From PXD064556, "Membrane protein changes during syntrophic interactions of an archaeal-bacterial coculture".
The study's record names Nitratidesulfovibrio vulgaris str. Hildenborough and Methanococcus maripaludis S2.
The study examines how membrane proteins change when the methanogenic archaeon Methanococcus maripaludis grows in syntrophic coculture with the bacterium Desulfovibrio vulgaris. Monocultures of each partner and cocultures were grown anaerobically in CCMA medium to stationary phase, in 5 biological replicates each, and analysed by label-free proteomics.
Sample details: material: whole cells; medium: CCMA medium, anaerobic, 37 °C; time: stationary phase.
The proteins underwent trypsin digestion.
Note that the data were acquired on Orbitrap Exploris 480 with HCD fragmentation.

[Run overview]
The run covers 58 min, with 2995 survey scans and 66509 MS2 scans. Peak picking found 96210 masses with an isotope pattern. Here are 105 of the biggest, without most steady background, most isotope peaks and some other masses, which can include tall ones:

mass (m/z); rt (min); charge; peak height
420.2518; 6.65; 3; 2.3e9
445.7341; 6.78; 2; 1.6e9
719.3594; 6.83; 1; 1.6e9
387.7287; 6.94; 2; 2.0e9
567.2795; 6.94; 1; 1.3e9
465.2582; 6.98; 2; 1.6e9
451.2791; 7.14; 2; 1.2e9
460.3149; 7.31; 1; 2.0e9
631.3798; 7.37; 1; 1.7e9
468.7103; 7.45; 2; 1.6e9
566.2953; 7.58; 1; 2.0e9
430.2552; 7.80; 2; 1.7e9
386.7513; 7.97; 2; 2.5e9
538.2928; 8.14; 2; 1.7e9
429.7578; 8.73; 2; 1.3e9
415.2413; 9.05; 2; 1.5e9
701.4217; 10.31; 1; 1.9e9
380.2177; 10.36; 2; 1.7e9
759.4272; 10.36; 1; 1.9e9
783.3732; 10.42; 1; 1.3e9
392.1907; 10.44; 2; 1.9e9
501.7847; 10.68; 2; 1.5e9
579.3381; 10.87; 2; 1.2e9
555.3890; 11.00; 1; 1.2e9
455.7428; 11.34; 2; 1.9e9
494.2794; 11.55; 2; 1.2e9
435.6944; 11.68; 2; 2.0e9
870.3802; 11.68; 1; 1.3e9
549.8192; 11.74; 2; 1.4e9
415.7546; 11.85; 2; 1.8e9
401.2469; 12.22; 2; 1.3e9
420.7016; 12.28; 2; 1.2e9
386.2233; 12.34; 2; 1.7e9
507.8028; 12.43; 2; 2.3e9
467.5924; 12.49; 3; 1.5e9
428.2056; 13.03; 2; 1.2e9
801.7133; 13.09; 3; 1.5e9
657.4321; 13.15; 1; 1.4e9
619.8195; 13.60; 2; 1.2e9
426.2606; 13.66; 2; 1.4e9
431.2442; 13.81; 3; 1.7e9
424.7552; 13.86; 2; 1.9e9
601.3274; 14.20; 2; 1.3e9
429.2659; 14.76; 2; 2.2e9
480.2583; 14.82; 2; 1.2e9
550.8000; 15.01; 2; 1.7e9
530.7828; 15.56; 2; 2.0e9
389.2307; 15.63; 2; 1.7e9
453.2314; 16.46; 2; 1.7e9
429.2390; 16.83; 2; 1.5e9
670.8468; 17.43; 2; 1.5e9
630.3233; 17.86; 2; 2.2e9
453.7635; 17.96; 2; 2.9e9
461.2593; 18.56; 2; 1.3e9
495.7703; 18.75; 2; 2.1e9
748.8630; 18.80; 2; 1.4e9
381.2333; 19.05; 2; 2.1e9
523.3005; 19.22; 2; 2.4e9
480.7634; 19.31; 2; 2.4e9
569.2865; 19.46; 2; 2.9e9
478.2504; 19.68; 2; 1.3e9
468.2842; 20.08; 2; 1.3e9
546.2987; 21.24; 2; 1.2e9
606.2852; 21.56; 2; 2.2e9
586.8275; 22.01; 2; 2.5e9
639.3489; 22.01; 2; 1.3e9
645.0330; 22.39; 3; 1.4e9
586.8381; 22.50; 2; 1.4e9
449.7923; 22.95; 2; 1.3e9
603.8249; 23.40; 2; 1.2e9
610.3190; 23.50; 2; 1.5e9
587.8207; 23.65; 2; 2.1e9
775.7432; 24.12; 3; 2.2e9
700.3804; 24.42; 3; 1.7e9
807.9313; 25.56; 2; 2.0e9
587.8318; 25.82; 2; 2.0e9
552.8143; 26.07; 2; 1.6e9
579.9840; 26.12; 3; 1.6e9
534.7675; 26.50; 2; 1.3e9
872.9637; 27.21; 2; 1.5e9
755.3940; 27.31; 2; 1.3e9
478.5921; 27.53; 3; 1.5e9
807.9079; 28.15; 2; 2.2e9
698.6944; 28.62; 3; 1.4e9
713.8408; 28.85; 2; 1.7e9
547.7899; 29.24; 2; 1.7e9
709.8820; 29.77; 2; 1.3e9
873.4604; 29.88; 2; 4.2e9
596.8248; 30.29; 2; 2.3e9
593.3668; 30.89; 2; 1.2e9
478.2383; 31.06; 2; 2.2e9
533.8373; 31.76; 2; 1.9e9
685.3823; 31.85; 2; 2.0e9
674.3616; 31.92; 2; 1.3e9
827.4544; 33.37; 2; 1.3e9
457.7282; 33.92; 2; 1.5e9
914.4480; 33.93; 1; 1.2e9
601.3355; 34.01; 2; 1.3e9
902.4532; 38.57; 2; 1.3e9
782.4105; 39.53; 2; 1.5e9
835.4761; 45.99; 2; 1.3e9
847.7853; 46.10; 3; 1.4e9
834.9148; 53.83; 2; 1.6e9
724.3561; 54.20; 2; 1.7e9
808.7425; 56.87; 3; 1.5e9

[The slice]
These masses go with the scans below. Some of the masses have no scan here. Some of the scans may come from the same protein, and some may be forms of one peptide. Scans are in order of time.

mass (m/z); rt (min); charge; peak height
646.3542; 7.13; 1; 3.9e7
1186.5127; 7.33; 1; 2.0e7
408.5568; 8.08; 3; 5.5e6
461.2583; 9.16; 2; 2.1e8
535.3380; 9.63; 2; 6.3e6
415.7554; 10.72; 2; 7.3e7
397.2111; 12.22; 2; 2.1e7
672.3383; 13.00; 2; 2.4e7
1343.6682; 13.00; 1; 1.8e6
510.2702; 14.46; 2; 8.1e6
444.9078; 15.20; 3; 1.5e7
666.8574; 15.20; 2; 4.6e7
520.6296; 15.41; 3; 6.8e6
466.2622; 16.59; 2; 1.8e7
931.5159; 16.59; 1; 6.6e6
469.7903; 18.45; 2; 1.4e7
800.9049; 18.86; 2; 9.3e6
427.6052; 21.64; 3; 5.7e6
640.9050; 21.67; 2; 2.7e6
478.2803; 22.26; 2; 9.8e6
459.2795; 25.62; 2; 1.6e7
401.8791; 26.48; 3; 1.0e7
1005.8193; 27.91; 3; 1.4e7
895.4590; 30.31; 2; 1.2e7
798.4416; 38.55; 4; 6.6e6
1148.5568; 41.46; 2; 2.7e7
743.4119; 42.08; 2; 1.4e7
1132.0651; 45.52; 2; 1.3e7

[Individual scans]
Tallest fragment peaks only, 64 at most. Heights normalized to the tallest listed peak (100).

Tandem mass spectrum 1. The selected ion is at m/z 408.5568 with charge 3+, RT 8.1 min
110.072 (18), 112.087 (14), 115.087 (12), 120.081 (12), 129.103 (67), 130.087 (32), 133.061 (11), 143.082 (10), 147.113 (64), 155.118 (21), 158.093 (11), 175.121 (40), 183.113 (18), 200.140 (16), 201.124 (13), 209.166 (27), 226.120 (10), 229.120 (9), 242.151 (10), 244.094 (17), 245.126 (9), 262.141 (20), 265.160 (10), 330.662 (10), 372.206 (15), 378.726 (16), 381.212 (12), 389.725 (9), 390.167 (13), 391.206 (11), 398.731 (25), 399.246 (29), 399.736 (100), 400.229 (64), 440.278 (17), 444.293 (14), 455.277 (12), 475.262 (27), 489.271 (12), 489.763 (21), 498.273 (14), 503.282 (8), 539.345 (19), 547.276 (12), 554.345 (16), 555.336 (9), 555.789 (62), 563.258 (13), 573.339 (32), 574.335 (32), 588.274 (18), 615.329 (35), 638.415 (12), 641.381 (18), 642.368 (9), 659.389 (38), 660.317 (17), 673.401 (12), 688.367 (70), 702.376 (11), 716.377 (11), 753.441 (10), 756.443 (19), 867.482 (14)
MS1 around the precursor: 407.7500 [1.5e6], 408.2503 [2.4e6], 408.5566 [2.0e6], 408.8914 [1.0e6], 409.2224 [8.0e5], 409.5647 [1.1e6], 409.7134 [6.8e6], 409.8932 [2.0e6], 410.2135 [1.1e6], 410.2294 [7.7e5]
Annotation: 147.113 is y1 +K; 440.278 is y3 +HR; 539.345 is y4 +V; 638.415 is y5 +V; 753.441 is y6 +D; 867.482 is y7 +N; 498.273 is y8++ +Q; 555.789 is y9++ +D; 229.120 is b2 +ID; 129.103 is y1-H2O; 130.087 is y1-NH3; 489.271 is y8-H2O++; 489.763 is y8-NH3++; 547.276 is y9-NH3++; 201.124 is a2; 110.072 is imm H; 112.087 is imm R-NH3
Likeliest peptide: IDQNDVVHRK (99%)
Source protein: Conserved hypothetical archaeal protein (MMP1243, Q6LXV3, Methanococcus maripaludis)
Probably co-isolated: AAVVTAQR, charge 2, m/z 408.24; its peaks: 143.082 is b2; 175.121 is y1; 242.151 is b3; 475.262 is y4; 574.335 is y5; 673.401 is y6

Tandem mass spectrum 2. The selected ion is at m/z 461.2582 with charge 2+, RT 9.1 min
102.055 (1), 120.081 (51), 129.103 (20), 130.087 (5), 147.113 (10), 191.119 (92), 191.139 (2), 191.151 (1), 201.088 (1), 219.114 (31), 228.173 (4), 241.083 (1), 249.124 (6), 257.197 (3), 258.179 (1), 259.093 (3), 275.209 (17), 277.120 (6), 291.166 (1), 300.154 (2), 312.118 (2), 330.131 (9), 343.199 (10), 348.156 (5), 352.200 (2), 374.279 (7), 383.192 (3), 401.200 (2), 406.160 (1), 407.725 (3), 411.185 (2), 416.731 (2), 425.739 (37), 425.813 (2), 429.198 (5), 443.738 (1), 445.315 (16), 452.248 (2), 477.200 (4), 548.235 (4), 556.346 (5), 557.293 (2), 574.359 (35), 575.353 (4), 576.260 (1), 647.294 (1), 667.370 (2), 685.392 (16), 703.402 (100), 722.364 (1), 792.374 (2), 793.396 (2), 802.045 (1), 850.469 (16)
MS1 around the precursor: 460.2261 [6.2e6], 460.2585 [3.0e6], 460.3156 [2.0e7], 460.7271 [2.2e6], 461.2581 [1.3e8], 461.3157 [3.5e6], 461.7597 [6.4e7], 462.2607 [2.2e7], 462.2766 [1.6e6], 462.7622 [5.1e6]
Annotation: 147.113 is y1 +K; 275.209 is y2 +K; 374.279 is y3 +V; 445.315 is y4 +A; 574.359 is y5 +E; 703.402 is y6 +E; 352.200 is y6++; 850.469 is y7 +F; 425.739 is y7++; 219.114 is b2 +AF; 348.156 is b3 +E; 477.200 is b4 +E; 548.235 is b5 +A; 129.103 is y1-H2O; 130.087 is y1-NH3; 257.197 is y2-H2O; 556.346 is y5-H2O; 685.392 is y6-H2O; 343.199 is y6-H2O++; 416.731 is y7-H2O++; 191.119 is a2; 452.248 is precursor-H2O++; 201.088 is internal EA; 228.173 is internal VK; 241.083 is internal EE-H2O; 249.124 is internal FE-CO; 259.093 is internal EE; 277.120 is internal FE; 300.154 is internal EAV; 312.118 is internal EEA-H2O; 330.131 is internal EEA; 406.160 is internal FEE; 429.198 is internal EEAV; 102.055 is imm E; 120.081 is imm F
Likeliest peptide: AFEEAVKK (99%)
Source protein: Probable membrane transporter protein (DVU_0251, Q72FG3, Nitratidesulfovibrio vulgaris)

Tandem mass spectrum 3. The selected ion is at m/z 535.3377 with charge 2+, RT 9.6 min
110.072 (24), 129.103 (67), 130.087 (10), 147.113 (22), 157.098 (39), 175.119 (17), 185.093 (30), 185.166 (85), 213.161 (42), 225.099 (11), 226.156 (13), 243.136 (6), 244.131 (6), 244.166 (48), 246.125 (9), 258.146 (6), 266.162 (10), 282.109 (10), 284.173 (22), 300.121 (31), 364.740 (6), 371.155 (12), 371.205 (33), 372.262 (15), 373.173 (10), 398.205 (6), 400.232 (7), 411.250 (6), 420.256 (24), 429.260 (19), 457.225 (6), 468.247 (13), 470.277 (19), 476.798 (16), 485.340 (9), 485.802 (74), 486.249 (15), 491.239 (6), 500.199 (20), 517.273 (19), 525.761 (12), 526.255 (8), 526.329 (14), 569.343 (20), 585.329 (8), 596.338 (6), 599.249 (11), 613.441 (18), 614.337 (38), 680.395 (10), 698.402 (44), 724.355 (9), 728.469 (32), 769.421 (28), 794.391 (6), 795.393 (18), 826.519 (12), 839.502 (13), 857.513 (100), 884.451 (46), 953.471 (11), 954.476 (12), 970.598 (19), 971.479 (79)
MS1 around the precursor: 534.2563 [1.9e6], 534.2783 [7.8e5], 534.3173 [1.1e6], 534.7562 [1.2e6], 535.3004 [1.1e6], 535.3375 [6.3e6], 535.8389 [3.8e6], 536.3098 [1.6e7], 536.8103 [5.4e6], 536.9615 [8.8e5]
Annotation: 147.113 is y1 +K; 244.166 is y2 +P; 372.262 is y3 +K; 613.441 is y5 +KL; 728.469 is y6 +D; 364.740 is y6++; 857.513 is y7 +E; 429.260 is y7++; 970.598 is y8 +L; 485.802 is y8++; 213.161 is b2 +VL; 585.329 is b5 +EDK; 129.103 is y1-H2O; 130.087 is y1-NH3; 226.156 is y2-H2O; 839.502 is y7-H2O; 420.256 is y7-H2O++; 476.798 is y8-H2O++; 680.395 is b6-H2O; 185.166 is a2; 526.329 is precursor-H2O++; 243.136 is internal LE; 244.131 is internal DK; 373.173 is internal EDK
Likeliest peptide: VLEDKLKPK (99%)
Source protein: Conserved hypothetical archaeal protein (MMP1243, Q6LXV3, Methanococcus maripaludis)

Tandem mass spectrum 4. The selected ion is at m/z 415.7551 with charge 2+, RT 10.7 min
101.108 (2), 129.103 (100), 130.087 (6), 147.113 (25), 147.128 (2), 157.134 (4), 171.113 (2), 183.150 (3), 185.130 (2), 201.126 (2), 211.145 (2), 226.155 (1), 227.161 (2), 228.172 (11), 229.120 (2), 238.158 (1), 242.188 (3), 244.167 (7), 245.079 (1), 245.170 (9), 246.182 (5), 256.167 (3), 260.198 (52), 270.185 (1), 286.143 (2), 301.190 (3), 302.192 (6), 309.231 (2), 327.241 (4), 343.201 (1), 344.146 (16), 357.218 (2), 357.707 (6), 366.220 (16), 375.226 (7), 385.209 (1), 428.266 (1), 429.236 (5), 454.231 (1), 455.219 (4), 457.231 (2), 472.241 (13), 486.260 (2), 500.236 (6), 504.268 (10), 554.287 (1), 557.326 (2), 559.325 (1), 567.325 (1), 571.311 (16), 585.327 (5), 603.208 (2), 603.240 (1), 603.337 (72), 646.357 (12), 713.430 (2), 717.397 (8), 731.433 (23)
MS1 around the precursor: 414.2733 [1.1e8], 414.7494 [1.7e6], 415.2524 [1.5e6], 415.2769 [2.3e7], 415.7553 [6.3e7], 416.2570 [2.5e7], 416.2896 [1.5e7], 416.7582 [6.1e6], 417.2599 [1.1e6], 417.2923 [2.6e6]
Annotation: 147.113 is y1 +K; 260.198 is y2 +I; 603.337 is y5 +DDL; 731.433 is y6 +K; 366.220 is y6++; 228.172 is b2 +VK; 343.201 is b3 +D; 571.311 is b5 +DL; 129.103 is y1-H2O; 130.087 is y1-NH3; 242.188 is y2-H2O; 585.327 is y5-H2O; 357.218 is y6-H2O++; 357.707 is y6-NH3++; 211.145 is b2-NH3; 554.287 is b5-NH3; 201.126 is internal DL-CO; 229.120 is internal DL; 344.146 is internal DDL; 457.231 is internal DDLI; 472.241 is internal KDDL; 101.108 is imm K
Likeliest peptide: VKDDLIK (15%); else VDKDLIK (10%); else KVDDLIK (5%); else anything else (70%)

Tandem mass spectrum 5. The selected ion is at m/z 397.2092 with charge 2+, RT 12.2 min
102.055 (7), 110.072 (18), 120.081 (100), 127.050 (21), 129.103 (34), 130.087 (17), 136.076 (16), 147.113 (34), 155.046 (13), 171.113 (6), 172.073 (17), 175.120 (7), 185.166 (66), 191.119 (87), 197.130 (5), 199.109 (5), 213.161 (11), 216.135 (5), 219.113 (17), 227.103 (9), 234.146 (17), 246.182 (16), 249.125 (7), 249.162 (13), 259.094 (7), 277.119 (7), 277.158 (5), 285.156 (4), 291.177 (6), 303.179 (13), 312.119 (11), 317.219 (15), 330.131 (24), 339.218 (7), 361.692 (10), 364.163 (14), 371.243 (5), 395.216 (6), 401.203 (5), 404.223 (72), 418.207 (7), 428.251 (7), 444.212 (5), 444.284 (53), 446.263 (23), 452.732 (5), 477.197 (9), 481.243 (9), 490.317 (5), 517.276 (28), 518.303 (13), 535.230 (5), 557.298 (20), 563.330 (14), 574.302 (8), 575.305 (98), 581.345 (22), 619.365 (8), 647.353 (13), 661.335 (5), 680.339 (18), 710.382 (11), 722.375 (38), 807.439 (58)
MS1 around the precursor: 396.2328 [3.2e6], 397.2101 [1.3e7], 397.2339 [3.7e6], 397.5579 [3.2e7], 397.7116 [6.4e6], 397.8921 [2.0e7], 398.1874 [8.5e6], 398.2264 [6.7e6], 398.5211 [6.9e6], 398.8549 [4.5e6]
Compared with scan 2, this peptide measures about 128.10 Da lighter. The peaks in common include that scan's b2, b4 and y1. Shifted by that mass: that scan's y3 to 246.182 (y2 here), y4 to 317.219 (y3 here), y5 to 446.263 (y4 here), y6 to 575.305 (y5 here), y7 to 722.375 (y6 here).
Annotation: 147.113 is y1 +K; 246.182 is y2 +V; 317.219 is y3 +A; 446.263 is y4 +E; 575.305 is y5 +E; 722.375 is y6 +F; 361.692 is y6++; 219.113 is b2 +AF; 477.197 is b4 +EE; 129.103 is y1-H2O; 130.087 is y1-NH3; 428.251 is y4-H2O; 557.298 is y5-H2O; 191.119 is a2; 312.119 is internal EEA-H2O; 330.131 is internal EEA; 102.055 is imm E; 120.081 is imm F
Likeliest peptide: AFEEAVK (99%)
Source protein: Probable membrane transporter protein (DVU_0251, Q72FG3, Nitratidesulfovibrio vulgaris)
Probably co-isolated: IYVDAGR, charge 2, m/z 397.22; its peaks: 175.120 is y1; 277.158 is b2; 303.179 is y3; 418.207 is y4; 517.276 is y5; 680.339 is y6

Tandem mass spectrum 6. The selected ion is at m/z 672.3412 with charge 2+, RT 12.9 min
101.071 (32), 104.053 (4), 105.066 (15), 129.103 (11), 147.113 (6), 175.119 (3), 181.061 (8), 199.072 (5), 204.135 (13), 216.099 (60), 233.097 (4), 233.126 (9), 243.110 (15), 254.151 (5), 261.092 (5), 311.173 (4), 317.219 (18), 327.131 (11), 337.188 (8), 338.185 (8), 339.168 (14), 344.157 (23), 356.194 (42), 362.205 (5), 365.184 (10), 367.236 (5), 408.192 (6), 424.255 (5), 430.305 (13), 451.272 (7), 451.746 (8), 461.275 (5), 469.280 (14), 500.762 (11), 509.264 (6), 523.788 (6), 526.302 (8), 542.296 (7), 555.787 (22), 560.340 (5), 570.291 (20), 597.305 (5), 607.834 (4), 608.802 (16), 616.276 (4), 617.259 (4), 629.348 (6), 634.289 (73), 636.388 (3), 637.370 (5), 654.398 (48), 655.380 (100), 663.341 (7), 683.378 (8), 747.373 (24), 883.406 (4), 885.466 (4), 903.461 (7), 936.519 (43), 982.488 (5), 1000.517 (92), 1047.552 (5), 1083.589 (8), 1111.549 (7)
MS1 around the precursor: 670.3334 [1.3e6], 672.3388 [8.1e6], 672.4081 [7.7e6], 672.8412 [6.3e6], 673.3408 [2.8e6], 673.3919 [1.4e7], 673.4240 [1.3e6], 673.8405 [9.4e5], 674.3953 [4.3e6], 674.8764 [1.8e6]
Annotation: 147.113 is y1 +K; 408.192 is y3 +NM[Oxidation]; 634.289 is y5 +PE; 747.373 is y6 +L; 903.461 is y8 +GV; 1000.517 is y9 +P; 500.762 is y9++; 216.099 is b2 +SQ; 344.157 is b3 +Q; 597.305 is b6 +PGV; 129.103 is y1-H2O; 570.291 is y5-CH4SO; 616.276 is y5-H2O; 617.259 is y5-NH3; 683.378 is y6-CH4SO; 365.184 is y6-H2O++; 936.519 is y9-CH4SO; 1111.549 is y10-NH3; 555.787 is y10-H2O++; 199.072 is b2-NH3; 327.131 is b3-NH3; 254.151 is internal PGV; 367.236 is internal PGVL; 101.071 is imm Q; 104.053 is imm M
Likeliest peptide: SQQPGVLPENM[Oxidation]K (90%)
Source protein: Thermosome subunit (groL, A0A2L1CBG1, Methanococcus maripaludis)

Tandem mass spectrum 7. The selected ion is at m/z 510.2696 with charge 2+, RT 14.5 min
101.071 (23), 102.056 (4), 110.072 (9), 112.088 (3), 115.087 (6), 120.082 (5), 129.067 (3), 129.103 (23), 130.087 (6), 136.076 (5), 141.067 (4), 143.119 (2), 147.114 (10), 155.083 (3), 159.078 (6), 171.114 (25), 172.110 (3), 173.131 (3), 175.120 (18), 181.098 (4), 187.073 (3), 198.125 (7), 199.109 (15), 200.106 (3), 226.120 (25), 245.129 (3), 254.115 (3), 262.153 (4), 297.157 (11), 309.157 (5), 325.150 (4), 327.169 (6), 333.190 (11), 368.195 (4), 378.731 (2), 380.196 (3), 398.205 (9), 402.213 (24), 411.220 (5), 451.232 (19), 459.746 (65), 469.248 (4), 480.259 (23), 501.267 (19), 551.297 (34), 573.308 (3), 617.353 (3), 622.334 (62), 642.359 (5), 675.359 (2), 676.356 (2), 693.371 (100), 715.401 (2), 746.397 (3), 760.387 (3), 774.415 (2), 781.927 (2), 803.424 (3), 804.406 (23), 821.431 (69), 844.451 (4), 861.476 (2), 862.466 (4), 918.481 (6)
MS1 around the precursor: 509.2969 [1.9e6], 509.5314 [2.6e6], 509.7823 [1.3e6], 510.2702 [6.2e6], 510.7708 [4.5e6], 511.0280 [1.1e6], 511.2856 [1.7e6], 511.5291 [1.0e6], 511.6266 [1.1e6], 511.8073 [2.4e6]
Annotation: 175.120 is y1 +R; 262.153 is y2 +S; 333.190 is y3 +A; 480.259 is y4 +F; 551.297 is y5 +A; 622.334 is y6 +A; 693.371 is y7 +A; 821.431 is y8 +Q; 411.220 is y8++; 918.481 is y9 +P; 459.746 is y9++; 199.109 is b2 +TP; 327.169 is b3 +Q; 398.205 is b4 +A; 675.359 is y7-H2O; 803.424 is y8-H2O; 804.406 is y8-NH3; 402.213 is y8-H2O++; 181.098 is b2-H2O; 309.157 is b3-H2O; 380.196 is b4-H2O; 451.232 is b5-H2O; 171.114 is a2; 501.267 is precursor-H2O++; 141.067 is internal AS-H2O; 159.078 is internal AS; 172.110 is internal QA-CO; 198.125 is internal PQ-CO; 200.106 is internal QA; 226.120 is internal PQ; 297.157 is internal PQA; 368.195 is internal PQAA; 101.071 is imm Q; 112.088 is imm R-NH3; 120.082 is imm F
Likeliest peptide: TPQAAAFASR (99%)
Source protein: Bifunctional NAD(P)H-hydrate repair enzyme (nnrD, Q72AT1, Nitratidesulfovibrio vulgaris)

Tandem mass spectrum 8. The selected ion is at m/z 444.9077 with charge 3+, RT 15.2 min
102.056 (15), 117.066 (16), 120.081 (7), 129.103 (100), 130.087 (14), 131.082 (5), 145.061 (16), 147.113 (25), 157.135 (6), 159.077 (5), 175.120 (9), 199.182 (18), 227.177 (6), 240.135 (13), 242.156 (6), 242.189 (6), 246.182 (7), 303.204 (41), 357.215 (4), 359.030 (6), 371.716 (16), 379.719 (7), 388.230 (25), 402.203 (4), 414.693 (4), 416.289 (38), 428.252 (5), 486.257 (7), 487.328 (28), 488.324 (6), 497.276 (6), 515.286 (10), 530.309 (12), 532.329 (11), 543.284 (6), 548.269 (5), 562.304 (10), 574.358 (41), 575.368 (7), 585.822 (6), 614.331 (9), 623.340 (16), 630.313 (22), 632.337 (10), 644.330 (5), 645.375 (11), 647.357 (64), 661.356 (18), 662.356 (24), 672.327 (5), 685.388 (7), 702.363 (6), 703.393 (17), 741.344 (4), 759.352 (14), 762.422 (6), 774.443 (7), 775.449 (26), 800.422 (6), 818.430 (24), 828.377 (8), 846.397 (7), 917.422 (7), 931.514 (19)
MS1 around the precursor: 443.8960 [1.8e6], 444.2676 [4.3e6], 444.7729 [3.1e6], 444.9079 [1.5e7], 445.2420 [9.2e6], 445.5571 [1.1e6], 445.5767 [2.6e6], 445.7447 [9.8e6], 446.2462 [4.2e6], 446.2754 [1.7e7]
Annotation: 147.113 is y1 +K; 246.182 is y2 +V; 303.204 is y3 +G; 416.289 is y4 +I; 487.328 is y5 +A; 574.358 is y6 +S; 818.430 is y8 +DE; 931.514 is y9 +I; 530.309 is y10++ +K; 623.340 is y12++ +GE; 145.061 is b2 +SG; 402.203 is b4 +EK; 515.286 is b5 +I; 630.313 is b6 +D; 759.352 is b7 +E; 846.397 is b8 +S; 917.422 is b9 +A; 129.103 is y1-H2O; 130.087 is y1-NH3; 685.388 is y7-H2O; 800.422 is y8-H2O; 585.822 is y11-H2O++; 614.331 is y12-H2O++; 497.276 is b5-H2O; 741.344 is b7-H2O; 828.377 is b8-H2O; 414.693 is b8-H2O++; 117.066 is a2; 131.082 is internal SA-CO; 159.077 is internal SA; 428.252 is internal GEKI; 486.257 is internal EKID; 102.056 is imm E
Likeliest peptide: SGEKIDESAIGVK (99%)
Source protein: Probable membrane transporter protein (DVU_0251, Q72FG3, Nitratidesulfovibrio vulgaris)
Probably co-isolated: IKDMIIR, charge 2, m/z 444.77; its peaks: 175.120 is y1; 242.189 is b2; 357.215 is b3; 532.329 is y4; 647.357 is y5; 775.449 is y6

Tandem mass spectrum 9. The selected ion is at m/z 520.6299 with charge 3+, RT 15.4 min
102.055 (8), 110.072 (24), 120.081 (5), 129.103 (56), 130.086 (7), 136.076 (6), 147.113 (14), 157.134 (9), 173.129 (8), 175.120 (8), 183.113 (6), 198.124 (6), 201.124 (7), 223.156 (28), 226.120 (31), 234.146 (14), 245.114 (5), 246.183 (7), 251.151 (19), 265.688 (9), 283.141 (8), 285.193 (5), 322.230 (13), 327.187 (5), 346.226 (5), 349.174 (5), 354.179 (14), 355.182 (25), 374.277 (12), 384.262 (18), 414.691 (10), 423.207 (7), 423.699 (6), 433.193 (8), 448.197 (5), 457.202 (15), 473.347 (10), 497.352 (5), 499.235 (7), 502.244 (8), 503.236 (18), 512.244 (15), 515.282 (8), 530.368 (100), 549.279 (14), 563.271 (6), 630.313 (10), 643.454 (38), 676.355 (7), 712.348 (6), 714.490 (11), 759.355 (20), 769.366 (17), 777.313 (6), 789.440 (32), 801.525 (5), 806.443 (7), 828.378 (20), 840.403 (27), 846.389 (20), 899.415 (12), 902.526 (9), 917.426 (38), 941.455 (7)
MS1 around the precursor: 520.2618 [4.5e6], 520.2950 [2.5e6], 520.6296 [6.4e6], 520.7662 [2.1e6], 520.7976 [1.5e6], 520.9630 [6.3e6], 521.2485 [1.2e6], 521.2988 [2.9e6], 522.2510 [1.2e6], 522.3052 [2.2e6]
Against scan 8, this peptide measures about 227.17 Da heavier. The peaks in common include scan 8's b5, b6, b7, b8, b9, y1 and y2. Moved by the same mass: scan 8's y3 to 530.368 (y5 here), y4 to 643.454 (y6 here), y5 to 714.490 (y7 here), y6 to 801.525 (y8 here).
Annotation: 147.113 is y1 +K; 246.183 is y2 +V; 374.277 is y3 +K; 473.347 is y4 +V; 530.368 is y5 +G; 265.688 is y5++; 643.454 is y6 +I; 322.230 is y6++; 714.490 is y7 +A; 801.525 is y8 +S; 515.282 is b5; 630.313 is b6 +D; 759.355 is b7 +E; 846.389 is b8 +S; 423.699 is b8++; 917.426 is b9 +A; 129.103 is y1-H2O; 130.086 is y1-NH3; 828.378 is b8-H2O; 414.691 is b8-H2O++; 899.415 is b9-H2O; 285.193 is internal GVK; 384.262 is internal GVKV; 102.055 is imm E
Likeliest peptide: SGEKIDESAIGVKVK (99%)
Source protein: Probable membrane transporter protein (DVU_0251, Q72FG3, Nitratidesulfovibrio vulgaris)
Probably co-isolated: HILIVDDSK, charge 2, m/z 520.30; its peaks: 234.146 is y2; 251.151 is b2; 349.174 is y3; 563.271 is y5; 676.355 is y6; 789.440 is y7; 806.443 is b7; 902.526 is y8

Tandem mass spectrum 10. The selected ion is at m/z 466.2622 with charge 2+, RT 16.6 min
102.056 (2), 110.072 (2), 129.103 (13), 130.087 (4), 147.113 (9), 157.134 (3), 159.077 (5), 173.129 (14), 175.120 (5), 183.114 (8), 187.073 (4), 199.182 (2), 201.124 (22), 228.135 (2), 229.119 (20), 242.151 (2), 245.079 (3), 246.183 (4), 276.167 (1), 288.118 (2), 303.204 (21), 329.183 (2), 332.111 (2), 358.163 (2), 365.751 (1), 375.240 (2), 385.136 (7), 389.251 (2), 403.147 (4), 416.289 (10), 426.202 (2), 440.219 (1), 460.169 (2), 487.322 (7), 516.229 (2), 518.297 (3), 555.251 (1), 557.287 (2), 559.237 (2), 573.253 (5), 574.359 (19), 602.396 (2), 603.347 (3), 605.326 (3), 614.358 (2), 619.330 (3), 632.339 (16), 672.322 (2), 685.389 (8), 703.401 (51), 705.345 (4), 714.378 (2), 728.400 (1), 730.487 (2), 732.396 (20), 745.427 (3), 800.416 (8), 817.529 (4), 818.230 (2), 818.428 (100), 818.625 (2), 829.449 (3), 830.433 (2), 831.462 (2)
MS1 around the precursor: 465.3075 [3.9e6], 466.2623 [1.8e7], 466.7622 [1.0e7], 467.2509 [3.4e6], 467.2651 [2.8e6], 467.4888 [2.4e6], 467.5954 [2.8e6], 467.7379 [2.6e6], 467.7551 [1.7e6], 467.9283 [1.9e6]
Relative to scan 8, the neutral mass is about 401.19 Da lighter. Shared peaks include that scan's y1, y2, y3, y4, y5, y6 and y8. Shifted by that mass: that scan's b6 to 229.119 (b2 here), b7 to 358.163 (b3 here), b9 to 516.229 (b5 here).
Annotation: 147.113 is y1 +K; 246.183 is y2 +V; 303.204 is y3 +G; 416.289 is y4 +I; 487.322 is y5 +A; 574.359 is y6 +S; 703.401 is y7 +E; 818.428 is y8 +D; 229.119 is b2 +ID; 358.163 is b3 +E; 516.229 is b5 +SA; 129.103 is y1-H2O; 130.087 is y1-NH3; 685.389 is y7-H2O; 800.416 is y8-H2O; 201.124 is a2; 159.077 is internal SA; 242.151 is internal AIG; 245.079 is internal DE; 288.118 is internal ESA; 329.183 is internal SAIG; 332.111 is internal DES; 403.147 is internal DESA; 102.056 is imm E
Likeliest peptide: IDESAIGVK (99%)
Source protein: Probable membrane transporter protein (DVU_0251, Q72FG3, Nitratidesulfovibrio vulgaris)

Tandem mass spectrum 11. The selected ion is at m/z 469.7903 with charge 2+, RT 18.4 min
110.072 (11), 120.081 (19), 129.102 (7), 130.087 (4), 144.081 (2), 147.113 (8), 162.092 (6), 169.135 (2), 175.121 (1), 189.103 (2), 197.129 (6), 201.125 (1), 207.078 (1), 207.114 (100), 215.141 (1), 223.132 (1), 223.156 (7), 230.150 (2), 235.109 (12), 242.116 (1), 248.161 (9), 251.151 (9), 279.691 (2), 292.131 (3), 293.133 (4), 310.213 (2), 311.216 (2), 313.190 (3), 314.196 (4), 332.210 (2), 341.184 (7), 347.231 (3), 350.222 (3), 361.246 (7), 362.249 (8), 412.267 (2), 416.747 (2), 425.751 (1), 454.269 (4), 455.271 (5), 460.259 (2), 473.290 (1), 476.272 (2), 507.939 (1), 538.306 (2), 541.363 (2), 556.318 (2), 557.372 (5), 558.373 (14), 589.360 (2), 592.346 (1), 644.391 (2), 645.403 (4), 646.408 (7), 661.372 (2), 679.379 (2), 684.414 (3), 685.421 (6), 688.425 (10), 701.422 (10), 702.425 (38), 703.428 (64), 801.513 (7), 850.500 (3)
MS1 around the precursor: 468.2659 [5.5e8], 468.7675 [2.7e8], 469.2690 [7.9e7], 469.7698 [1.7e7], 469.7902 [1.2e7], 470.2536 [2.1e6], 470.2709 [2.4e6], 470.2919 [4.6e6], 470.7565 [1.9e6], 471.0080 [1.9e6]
Annotation: 147.113 is y1 +K; 347.231 is y3 +SL; 476.272 is y4 +E; 589.360 is y5 +I; 688.425 is y6 +V; 801.513 is y7 +L; 251.151 is b2 +HL; 350.222 is b3 +V; 592.346 is b5 +IE; 679.379 is b6 +S; 129.102 is y1-H2O; 130.087 is y1-NH3; 332.210 is b3-H2O; 661.372 is b6-H2O; 223.156 is a2; 110.072 is imm H
Likeliest peptide: HLVIESLK (99%)
Source protein: Conserved hypothetical archaeal protein (MMP1243, Q6LXV3, Methanococcus maripaludis)

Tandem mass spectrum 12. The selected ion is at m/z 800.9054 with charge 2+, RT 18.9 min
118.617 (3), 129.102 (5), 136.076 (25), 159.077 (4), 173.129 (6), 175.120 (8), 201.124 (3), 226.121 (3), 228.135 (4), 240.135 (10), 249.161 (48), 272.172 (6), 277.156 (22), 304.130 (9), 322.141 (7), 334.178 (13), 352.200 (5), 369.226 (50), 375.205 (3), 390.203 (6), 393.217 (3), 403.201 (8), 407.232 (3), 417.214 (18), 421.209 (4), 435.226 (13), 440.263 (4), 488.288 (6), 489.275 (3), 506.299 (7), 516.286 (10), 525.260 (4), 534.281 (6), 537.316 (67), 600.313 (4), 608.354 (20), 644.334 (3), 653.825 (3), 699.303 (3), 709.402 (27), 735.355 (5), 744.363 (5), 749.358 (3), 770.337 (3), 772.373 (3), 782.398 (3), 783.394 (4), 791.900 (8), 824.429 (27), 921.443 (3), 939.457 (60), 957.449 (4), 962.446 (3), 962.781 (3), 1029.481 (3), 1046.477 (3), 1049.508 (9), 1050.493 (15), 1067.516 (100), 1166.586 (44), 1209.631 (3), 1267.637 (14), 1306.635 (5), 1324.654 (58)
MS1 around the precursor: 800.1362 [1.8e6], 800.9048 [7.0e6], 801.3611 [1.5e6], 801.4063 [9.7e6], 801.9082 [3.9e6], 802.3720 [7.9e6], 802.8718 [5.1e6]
Annotation: 175.120 is y1 +R; 272.172 is y2 +P; 369.226 is y3 +P; 440.263 is y4 +A; 537.316 is y5 +P; 608.354 is y6 +A; 709.402 is y7 +T; 824.429 is y8 +D; 939.457 is y9 +D; 1067.516 is y10 +Q; 1166.586 is y11 +V; 1267.637 is y12 +T; 1324.654 is y13 +G; 744.363 is y14++ +Y; 277.156 is b2 +LY; 334.178 is b3 +G; 435.226 is b4 +T; 352.200 is y3-NH3; 921.443 is y9-H2O; 1049.508 is y10-H2O; 1050.493 is y10-NH3; 525.260 is y10-H2O++; 1306.635 is y13-H2O; 653.825 is y13-H2O++; 735.355 is y14-H2O++; 417.214 is b4-H2O; 516.286 is b5-H2O; 1046.477 is b10-H2O; 249.161 is a2; 407.232 is a4; 791.900 is precursor-H2O++; 159.077 is internal GT; 173.129 is internal TV-CO; 201.124 is internal TV; 228.135 is internal VQ; 240.135 is internal APA; 304.130 is internal YGT-H2O; 322.141 is internal YGT; 421.209 is internal YGTV; 136.076 is imm Y
Likeliest peptide: LYGTVQDDTAPAPPR (99%)
Source protein: Bifunctional NAD(P)H-hydrate repair enzyme (nnrD, Q72AT1, Nitratidesulfovibrio vulgaris)

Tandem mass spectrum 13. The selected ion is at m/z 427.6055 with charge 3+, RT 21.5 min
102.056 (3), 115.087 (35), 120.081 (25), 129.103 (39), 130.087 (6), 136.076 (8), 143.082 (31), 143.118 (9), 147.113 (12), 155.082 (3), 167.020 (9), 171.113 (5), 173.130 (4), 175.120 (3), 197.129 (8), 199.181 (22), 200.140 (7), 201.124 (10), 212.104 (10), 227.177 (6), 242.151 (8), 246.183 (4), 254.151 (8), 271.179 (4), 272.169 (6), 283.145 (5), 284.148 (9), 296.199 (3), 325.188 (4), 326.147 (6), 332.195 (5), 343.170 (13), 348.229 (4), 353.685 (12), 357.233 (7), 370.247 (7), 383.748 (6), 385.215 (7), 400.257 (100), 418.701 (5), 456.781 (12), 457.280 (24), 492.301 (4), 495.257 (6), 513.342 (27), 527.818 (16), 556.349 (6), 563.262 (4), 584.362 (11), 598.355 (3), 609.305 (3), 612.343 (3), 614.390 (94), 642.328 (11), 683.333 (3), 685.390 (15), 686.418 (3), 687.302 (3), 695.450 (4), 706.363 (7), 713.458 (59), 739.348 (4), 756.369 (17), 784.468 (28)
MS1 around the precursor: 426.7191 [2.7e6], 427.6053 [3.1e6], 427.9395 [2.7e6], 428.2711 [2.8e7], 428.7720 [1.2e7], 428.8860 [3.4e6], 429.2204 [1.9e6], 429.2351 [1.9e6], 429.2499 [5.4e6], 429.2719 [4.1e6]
Annotation: 147.113 is y1 +K; 246.183 is y2 +V; 457.280 is y4 +PN; 556.349 is y5 +V; 685.390 is y6 +E; 784.468 is y7 +V; 456.781 is y8++ +K; 492.301 is y9++ +A; 527.818 is y10++ +A; 584.362 is y11++ +L; 227.177 is b2 +LL; 129.103 is y1-H2O; 130.087 is y1-NH3; 199.181 is a2; 102.056 is imm E
Likeliest peptide: LLAAKVEVPNVK (99%)
Source protein: Alanine--tRNA ligase (alaS, P61700, Nitratidesulfovibrio vulgaris)
Probably co-isolated: AAVTIPGVK, charge 2, m/z 428.27; its peaks: 143.082 is b2; 242.151 is b3; 400.257 is y4; 513.342 is y5; 614.390 is y6; 713.458 is y7

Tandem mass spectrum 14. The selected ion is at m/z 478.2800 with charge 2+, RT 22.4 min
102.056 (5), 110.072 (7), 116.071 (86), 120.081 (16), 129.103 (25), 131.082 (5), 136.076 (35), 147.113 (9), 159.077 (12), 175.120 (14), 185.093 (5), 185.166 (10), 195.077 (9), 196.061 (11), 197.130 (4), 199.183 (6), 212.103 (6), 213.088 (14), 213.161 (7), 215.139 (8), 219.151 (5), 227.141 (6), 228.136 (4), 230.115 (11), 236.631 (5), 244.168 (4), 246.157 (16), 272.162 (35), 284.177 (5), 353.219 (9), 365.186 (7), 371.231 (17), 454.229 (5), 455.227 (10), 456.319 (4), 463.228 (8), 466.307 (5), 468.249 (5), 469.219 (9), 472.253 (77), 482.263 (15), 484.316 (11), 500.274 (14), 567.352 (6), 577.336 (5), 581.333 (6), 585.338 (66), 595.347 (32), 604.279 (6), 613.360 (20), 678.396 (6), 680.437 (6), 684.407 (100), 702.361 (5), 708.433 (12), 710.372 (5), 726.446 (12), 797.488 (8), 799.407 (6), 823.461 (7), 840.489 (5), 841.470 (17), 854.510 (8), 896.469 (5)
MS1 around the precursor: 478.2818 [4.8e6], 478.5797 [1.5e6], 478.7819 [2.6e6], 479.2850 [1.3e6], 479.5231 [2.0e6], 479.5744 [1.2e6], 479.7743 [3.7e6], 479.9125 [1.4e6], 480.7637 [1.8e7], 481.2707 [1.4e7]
Annotation: 175.120 is y1 +R; 246.157 is y2 +A; 472.253 is y4 +PE; 236.631 is y4++; 585.338 is y5 +L; 684.407 is y6 +V; 797.488 is y7 +I; 854.510 is y8 +G; 159.077 is b2 +TG; 272.162 is b3 +I; 371.231 is b4 +V; 484.316 is b5 +L; 455.227 is y4-NH3; 353.219 is b4-H2O; 466.307 is b5-H2O; 131.082 is a2; 244.168 is a3; 456.319 is a5; 185.166 is internal IV-CO; 213.161 is internal IV; 102.056 is imm E
Likeliest peptide: TGIVLPEAR (60%); else TGLVLPEAR (30%)
I/L variants: identical fragment masses.
Source protein: Bifunctional NAD(P)H-hydrate repair enzyme (nnrD, Q72AT1, Nitratidesulfovibrio vulgaris)
Probably co-isolated: ELKEIINP, charge 2, m/z 478.28; its peaks: 116.071 is y1; 230.115 is y2; 500.274 is b4; 613.360 is b5; 726.446 is b6; 840.489 is b7

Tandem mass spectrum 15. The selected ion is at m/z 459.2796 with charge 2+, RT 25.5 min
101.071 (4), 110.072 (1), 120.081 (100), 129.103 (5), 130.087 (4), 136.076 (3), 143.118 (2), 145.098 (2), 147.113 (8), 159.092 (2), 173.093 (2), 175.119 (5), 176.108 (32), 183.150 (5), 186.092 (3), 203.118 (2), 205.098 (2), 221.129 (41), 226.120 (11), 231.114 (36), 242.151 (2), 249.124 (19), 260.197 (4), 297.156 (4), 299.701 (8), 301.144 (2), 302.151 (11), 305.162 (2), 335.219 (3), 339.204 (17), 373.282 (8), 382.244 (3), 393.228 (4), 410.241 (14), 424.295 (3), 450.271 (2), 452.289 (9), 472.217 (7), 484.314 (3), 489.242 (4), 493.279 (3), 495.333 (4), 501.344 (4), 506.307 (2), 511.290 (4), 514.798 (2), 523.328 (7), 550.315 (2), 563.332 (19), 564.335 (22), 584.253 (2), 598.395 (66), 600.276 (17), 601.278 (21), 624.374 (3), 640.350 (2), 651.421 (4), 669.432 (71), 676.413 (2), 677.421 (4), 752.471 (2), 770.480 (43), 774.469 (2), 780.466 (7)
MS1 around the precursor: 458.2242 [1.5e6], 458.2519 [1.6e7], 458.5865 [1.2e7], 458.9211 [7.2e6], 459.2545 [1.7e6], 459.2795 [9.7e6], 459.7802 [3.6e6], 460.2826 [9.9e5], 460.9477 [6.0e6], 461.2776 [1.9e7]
Annotation: 147.113 is y1 +K; 260.197 is y2 +I; 373.282 is y3 +L; 501.344 is y4 +Q; 598.395 is y5 +P; 299.701 is y5++; 669.432 is y6 +A; 335.219 is y6++; 770.480 is y7 +T; 249.124 is b2 +FT; 129.103 is y1-H2O; 130.087 is y1-NH3; 484.314 is y4-NH3; 752.471 is y7-H2O; 231.114 is b2-H2O; 302.151 is b3-H2O; 640.350 is b6-H2O; 221.129 is a2; 450.271 is precursor-H2O++; 145.098 is internal TA-CO; 173.093 is internal TA; 226.120 is internal PQ; 242.151 is internal QL; 297.156 is internal APQ; 339.204 is internal PQL; 410.241 is internal APQL; 452.289 is internal PQLI; 101.071 is imm Q; 120.081 is imm F
Likeliest peptide: FTAPQLIK (99%)
Source protein: Alanine--tRNA ligase (alaS, P61700, Nitratidesulfovibrio vulgaris)
Probably co-isolated: AREDQPLGLAFR, charge 3, m/z 458.25; its peaks: 175.119 is y1; 393.228 is y3; 472.217 is b4; 506.307 is y4; 563.332 is y5; 600.276 is b5; 676.413 is y6

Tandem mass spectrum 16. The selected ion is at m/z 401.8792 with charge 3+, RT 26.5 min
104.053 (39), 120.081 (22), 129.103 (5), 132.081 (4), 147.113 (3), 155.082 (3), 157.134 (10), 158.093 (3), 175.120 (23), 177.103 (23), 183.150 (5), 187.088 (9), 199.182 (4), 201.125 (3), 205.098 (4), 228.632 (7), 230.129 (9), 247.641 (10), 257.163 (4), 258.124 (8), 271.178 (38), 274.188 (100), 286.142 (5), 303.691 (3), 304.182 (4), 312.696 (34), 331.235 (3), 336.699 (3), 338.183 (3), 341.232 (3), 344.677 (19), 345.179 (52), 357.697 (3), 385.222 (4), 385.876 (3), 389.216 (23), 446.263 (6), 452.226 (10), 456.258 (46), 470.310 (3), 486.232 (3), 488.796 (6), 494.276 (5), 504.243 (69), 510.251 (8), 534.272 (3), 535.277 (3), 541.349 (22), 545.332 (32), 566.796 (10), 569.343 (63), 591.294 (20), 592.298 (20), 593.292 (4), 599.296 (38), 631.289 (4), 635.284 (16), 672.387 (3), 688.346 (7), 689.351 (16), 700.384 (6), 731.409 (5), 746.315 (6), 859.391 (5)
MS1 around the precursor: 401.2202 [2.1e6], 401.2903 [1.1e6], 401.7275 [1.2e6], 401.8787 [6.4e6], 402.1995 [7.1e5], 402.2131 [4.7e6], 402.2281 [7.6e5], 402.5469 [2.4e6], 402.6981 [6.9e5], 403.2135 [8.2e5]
Annotation: 175.120 is y1 +R; 274.188 is y2 +V; 389.216 is y3 +D; 504.243 is y4 +D; 635.284 is y5 +M; 510.251 is y8++ +RDL; 566.796 is y9++ +L; 341.232 is b3 +ALR; 456.258 is b4 +D; 228.632 is b4++; 569.343 is b5 +L; 700.384 is b6 +M; 158.093 is y1-NH3; 257.163 is y2-NH3; 486.232 is y4-H2O; 157.134 is a2; 541.349 is a5; 672.387 is a6; 385.222 is internal LRD; 104.053 is imm M
Likeliest peptide: ALRDLMDDVR (99%)
Source protein: Alanine--tRNA ligase (alaS, P61700, Nitratidesulfovibrio vulgaris)

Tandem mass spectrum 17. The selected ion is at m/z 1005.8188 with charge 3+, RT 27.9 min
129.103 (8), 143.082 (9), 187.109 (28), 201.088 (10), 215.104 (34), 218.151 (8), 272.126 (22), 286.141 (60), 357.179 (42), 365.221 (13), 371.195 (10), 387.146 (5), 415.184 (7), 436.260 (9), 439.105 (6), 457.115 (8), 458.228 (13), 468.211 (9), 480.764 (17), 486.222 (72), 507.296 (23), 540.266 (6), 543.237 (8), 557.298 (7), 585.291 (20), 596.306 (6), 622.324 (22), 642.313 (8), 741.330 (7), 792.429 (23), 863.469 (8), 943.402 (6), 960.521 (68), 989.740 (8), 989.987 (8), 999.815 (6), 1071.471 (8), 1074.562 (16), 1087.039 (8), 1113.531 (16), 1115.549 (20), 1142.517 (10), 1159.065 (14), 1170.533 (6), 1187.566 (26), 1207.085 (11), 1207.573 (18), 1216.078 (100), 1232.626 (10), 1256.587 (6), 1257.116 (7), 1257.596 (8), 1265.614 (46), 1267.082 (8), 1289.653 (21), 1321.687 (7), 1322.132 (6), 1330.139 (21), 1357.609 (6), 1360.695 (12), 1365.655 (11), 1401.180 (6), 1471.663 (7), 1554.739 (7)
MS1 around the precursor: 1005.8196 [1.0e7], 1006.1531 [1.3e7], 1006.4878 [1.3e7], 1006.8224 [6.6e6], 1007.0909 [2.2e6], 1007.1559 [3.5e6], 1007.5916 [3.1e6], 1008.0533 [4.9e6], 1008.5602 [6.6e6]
Annotation: 218.151 is y2 +AK; 365.221 is y3 +F; 436.260 is y4 +A; 507.296 is y5 +A; 622.324 is y6 +D; 792.429 is y8 +GI; 863.469 is y9 +A; 960.521 is y10 +P; 480.764 is y10++; 1074.562 is y11 +N; 1232.626 is y13 +GT; 1289.653 is y14 +G; 1360.695 is y15 +A; 1087.039 is y23++; 1115.549 is y24++ +G; 1159.065 is y25++ +S; 1187.566 is y26++ +G; 1216.078 is y27++ +G; 1265.614 is y28++ +V; 1330.139 is y29++ +E; 1365.655 is y30++ +A; 1401.180 is y31++ +A; 215.104 is b2 +DV; 286.141 is b3 +A; 357.179 is b4 +A; 486.222 is b5 +E; 585.291 is b6 +V; 642.313 is b7 +G; 1113.531 is b13; 129.103 is y1-H2O; 1207.085 is y27-H2O++; 1207.573 is y27-NH3++; 468.211 is b5-H2O; 187.109 is a2; 458.228 is a5; 557.298 is a6; 999.815 is precursor-H2O+++; 143.082 is internal AA; 201.088 is internal AE; 272.126 is internal AAE; 371.195 is internal VAAE
Likeliest peptide: DVAAEVGGSGGGRPDMAQAGGTNPAGIDAAFAK (99%)
Source protein: Alanine--tRNA ligase (alaS, P61700, Nitratidesulfovibrio vulgaris)

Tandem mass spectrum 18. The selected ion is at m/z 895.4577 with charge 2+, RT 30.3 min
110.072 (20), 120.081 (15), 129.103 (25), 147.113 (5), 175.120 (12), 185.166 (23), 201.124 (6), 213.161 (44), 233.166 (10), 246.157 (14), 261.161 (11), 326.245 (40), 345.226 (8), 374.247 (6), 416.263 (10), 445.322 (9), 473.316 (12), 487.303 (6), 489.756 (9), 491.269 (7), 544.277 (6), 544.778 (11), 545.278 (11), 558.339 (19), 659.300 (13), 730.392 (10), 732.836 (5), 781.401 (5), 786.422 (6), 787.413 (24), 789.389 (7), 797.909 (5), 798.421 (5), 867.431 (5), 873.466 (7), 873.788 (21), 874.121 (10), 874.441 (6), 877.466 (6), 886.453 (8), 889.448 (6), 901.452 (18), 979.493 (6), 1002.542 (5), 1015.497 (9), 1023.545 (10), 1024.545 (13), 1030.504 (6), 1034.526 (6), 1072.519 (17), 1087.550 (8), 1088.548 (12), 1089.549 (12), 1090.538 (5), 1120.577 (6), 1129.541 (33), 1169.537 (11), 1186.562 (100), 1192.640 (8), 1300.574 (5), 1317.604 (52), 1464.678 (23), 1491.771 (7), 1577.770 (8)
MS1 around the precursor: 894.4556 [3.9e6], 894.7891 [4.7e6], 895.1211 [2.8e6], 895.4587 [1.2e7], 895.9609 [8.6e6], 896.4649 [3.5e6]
Annotation: 175.120 is y1 +R; 246.157 is y2 +A; 345.226 is y3 +V; 416.263 is y4 +A; 487.303 is y5 +A; 558.339 is y6 +A; 730.392 is y8 +GD; 787.413 is y9 +G; 901.452 is y10 +N; 1015.497 is y11 +N; 1072.519 is y12 +G; 1129.541 is y13 +G; 1186.562 is y14 +G; 1317.604 is y15 +M; 659.300 is y15++; 1464.678 is y16 +F; 732.836 is y16++; 1577.770 is y17 +L; 789.389 is y17++; 213.161 is b2 +VI; 326.245 is b3 +L; 473.316 is b4 +F; 1169.537 is y14-NH3; 1300.574 is y15-NH3; 185.166 is a2; 445.322 is a4; 886.453 is precursor-H2O++; 233.166 is internal LF-CO; 261.161 is internal LF; 374.247 is internal ILF; 120.081 is imm F
Likeliest peptide: VILFMGGGNNGGDAAAVAR (99%)
Source protein: Bifunctional NAD(P)H-hydrate repair enzyme (nnrD, Q72AT1, Nitratidesulfovibrio vulgaris)

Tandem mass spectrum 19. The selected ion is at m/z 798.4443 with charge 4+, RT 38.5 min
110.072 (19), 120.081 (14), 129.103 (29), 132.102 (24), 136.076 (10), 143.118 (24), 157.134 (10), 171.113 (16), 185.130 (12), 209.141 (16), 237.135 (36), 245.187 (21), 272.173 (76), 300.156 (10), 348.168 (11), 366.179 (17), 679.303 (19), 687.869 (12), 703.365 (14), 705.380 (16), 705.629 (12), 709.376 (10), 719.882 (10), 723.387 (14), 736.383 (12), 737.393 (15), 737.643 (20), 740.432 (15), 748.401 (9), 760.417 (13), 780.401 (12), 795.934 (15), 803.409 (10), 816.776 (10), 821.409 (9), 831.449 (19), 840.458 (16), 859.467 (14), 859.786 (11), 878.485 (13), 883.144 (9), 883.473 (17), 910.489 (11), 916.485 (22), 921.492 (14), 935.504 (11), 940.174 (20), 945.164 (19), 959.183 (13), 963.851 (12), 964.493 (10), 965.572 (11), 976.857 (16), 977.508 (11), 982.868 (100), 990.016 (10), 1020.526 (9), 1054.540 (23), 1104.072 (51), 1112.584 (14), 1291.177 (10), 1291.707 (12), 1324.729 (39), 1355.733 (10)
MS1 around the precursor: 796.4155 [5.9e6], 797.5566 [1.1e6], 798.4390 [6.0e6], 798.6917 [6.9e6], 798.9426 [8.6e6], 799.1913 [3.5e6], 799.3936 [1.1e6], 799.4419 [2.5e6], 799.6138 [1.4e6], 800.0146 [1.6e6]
Annotation: none made
Likeliest peptide: unassigned

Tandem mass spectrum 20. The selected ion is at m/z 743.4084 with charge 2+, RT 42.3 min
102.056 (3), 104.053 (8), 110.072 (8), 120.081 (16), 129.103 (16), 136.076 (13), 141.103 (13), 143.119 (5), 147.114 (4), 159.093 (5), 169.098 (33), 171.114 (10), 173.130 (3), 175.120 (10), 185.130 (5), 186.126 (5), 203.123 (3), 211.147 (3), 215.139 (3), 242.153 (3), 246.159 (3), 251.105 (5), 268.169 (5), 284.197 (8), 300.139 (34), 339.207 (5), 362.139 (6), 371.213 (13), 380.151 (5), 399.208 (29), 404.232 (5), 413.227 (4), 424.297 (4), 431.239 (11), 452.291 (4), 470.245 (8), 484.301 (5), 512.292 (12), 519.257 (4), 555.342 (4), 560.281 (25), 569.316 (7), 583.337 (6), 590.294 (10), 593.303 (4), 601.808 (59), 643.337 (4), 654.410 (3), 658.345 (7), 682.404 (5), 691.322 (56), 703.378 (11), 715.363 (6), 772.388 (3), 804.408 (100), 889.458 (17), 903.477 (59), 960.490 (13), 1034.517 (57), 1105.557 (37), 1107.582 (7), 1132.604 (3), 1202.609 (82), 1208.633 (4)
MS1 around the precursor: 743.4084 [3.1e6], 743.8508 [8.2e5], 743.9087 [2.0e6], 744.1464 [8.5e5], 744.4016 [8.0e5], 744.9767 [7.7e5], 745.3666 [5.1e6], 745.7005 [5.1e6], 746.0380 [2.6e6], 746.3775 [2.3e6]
Annotation: 175.120 is y1 +R; 246.159 is y2 +A; 431.239 is y4 +NA; 560.281 is y5 +E; 691.322 is y6 +M; 804.408 is y7 +L; 903.477 is y8 +V; 1034.517 is y9 +M; 1105.557 is y10 +A; 1202.609 is y11 +P; 601.808 is y11++; 658.345 is y12++ +L; 171.114 is b2 +LG; 284.197 is b3 +L; 452.291 is b5 +PA; 682.404 is b7 +MV; 413.227 is y4-H2O; 143.119 is a2; 424.297 is a5; 141.103 is internal PA-CO; 169.098 is internal PA; 211.147 is internal LP; 268.169 is internal GLP; 300.139 is internal PAM; 339.207 is internal GLPA; 399.208 is internal PAMV; 512.292 is internal PAMVL; 643.337 is internal PAMVLM; 102.056 is imm E; 104.053 is imm M
Likeliest peptide: LGLPAMVLMENAAR (99%)
Source protein: Bifunctional NAD(P)H-hydrate repair enzyme (nnrD, Q72AT1, Nitratidesulfovibrio vulgaris)
Probably co-isolated: DYTFAWLADASAR, charge 2, m/z 743.86; its peaks: 519.257 is y5; 590.294 is y6; 703.378 is y7; 889.458 is y8; 960.490 is y9

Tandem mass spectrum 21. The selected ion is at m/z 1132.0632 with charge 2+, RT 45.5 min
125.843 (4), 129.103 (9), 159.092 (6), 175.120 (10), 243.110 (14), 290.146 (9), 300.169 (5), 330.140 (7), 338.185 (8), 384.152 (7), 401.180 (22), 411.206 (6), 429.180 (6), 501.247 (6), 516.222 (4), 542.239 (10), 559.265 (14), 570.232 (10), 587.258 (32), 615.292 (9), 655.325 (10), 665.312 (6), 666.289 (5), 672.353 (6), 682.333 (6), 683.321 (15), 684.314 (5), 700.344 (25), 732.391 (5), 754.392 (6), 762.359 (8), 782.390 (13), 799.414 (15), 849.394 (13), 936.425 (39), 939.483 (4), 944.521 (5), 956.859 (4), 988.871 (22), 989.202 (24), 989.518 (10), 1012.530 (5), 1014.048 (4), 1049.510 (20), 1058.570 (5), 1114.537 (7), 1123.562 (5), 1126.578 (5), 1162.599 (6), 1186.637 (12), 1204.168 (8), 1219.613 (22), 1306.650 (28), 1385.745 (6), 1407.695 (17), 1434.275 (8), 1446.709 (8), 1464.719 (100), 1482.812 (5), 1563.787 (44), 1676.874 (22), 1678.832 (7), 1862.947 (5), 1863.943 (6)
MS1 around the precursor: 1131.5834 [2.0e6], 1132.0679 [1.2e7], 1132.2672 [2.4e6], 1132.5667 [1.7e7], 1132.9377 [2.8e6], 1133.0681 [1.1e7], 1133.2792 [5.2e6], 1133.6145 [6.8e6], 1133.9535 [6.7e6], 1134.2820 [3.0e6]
Annotation: 175.120 is y1 +R; 338.185 is y2 +Y; 501.247 is y3 +Y; 615.292 is y4 +N; 762.359 is y5 +F; 849.394 is y6 +S; 936.425 is y7 +S; 1049.510 is y8 +I; 1162.599 is y9 +L; 1219.613 is y10 +G; 1306.650 is y11 +S; 1407.695 is y12 +T; 1464.719 is y13 +G; 1563.787 is y14 +V; 782.390 is y14++; 1676.874 is y15 +L; 1862.947 is y16 +W; 401.180 is b4; 587.258 is b5 +W; 700.344 is b6 +L; 799.414 is b7 +V; 1446.709 is y13-H2O; 384.152 is b4-NH3; 570.232 is b5-NH3; 682.333 is b6-H2O; 683.321 is b6-NH3; 559.265 is a5; 672.353 is a6; 1123.562 is precursor-NH3++; 243.110 is internal NQ; 330.140 is internal SNQ; 516.222 is internal SNQW; 159.092 is imm W; 1863.943 is y16 isotope
Likeliest peptide: ASNQWLVGTSGLISSFNYYR (99%)
Source protein: Probable membrane transporter protein (DVU_0251, Q72FG3, Nitratidesulfovibrio vulgaris)

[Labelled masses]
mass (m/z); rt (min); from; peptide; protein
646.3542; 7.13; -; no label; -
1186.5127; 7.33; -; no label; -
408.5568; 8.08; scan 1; IDQNDVVHRK; Conserved hypothetical archaeal protein (Q6LXV3)
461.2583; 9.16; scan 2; AFEEAVKK; Probable membrane transporter protein (Q72FG3)
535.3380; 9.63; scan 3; VLEDKLKPK; Conserved hypothetical archaeal protein (Q6LXV3)
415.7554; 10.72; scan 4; VKDDLIK (only a guess); -
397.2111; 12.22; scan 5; AFEEAVK; Probable membrane transporter protein (Q72FG3)
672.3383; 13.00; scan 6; SQQPGVLPENM[Oxidation]K; groL
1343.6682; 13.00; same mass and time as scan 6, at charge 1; SQQPGVLPENM[Oxidation]K; groL
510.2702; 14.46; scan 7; TPQAAAFASR; nnrD
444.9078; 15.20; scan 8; SGEKIDESAIGVK; Probable membrane transporter protein (Q72FG3)
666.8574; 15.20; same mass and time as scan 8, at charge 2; SGEKIDESAIGVK; Probable membrane transporter protein (Q72FG3)
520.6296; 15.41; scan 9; SGEKIDESAIGVKVK; Probable membrane transporter protein (Q72FG3)
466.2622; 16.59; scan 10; IDESAIGVK; Probable membrane transporter protein (Q72FG3)
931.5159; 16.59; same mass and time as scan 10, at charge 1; IDESAIGVK; Probable membrane transporter protein (Q72FG3)
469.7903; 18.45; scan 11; HLVIESLK; Conserved hypothetical archaeal protein (Q6LXV3)
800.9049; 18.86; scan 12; LYGTVQDDTAPAPPR; nnrD
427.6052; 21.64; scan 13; LLAAKVEVPNVK; alaS
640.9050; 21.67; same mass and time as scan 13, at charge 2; LLAAKVEVPNVK; alaS
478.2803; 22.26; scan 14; TGIVLPEAR (I or L uncertain); nnrD
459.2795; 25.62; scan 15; FTAPQLIK; alaS
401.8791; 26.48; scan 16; ALRDLMDDVR; alaS
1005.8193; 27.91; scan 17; DVAAEVGGSGGGRPDMAQAGGTNPAGIDAAFAK; alaS
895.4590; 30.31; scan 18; VILFMGGGNNGGDAAAVAR; nnrD
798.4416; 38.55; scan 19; no label; -
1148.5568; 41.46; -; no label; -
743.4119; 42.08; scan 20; LGLPAMVLMENAAR; nnrD
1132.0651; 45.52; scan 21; ASNQWLVGTSGLISSFNYYR; Probable membrane transporter protein (Q72FG3)

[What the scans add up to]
- Scans 1, 3 and 11: 3 peptides of Conserved hypothetical archaeal protein (MMP1243, Q6LXV3, Methanococcus maripaludis). These scans cover residues 18-26, 64-73 and 202-209 of its 217 residues.
- Scans 2, 5, 8, 9, 10 and 21: 6 peptides of Probable membrane transporter protein (DVU_0251, Q72FG3, Nitratidesulfovibrio vulgaris). These scans cover residues 61-80, 152-159 and 162-176 of its 320 residues.
- Scans 7, 12, 14, 18 and 20: 5 peptides of Bifunctional NAD(P)H-hydrate repair enzyme (nnrD, Q72AT1, Nitratidesulfovibrio vulgaris). These scans cover residues 21-34, 52-70, 155-169, 254-262 and 397-406 of its 574 residues.
- Scans 13, 15, 16 and 17: 4 peptides of Alanine--tRNA ligase (alaS, P61700, Nitratidesulfovibrio vulgaris). These scans cover residues 779-800 and 832-872 of its 879 residues.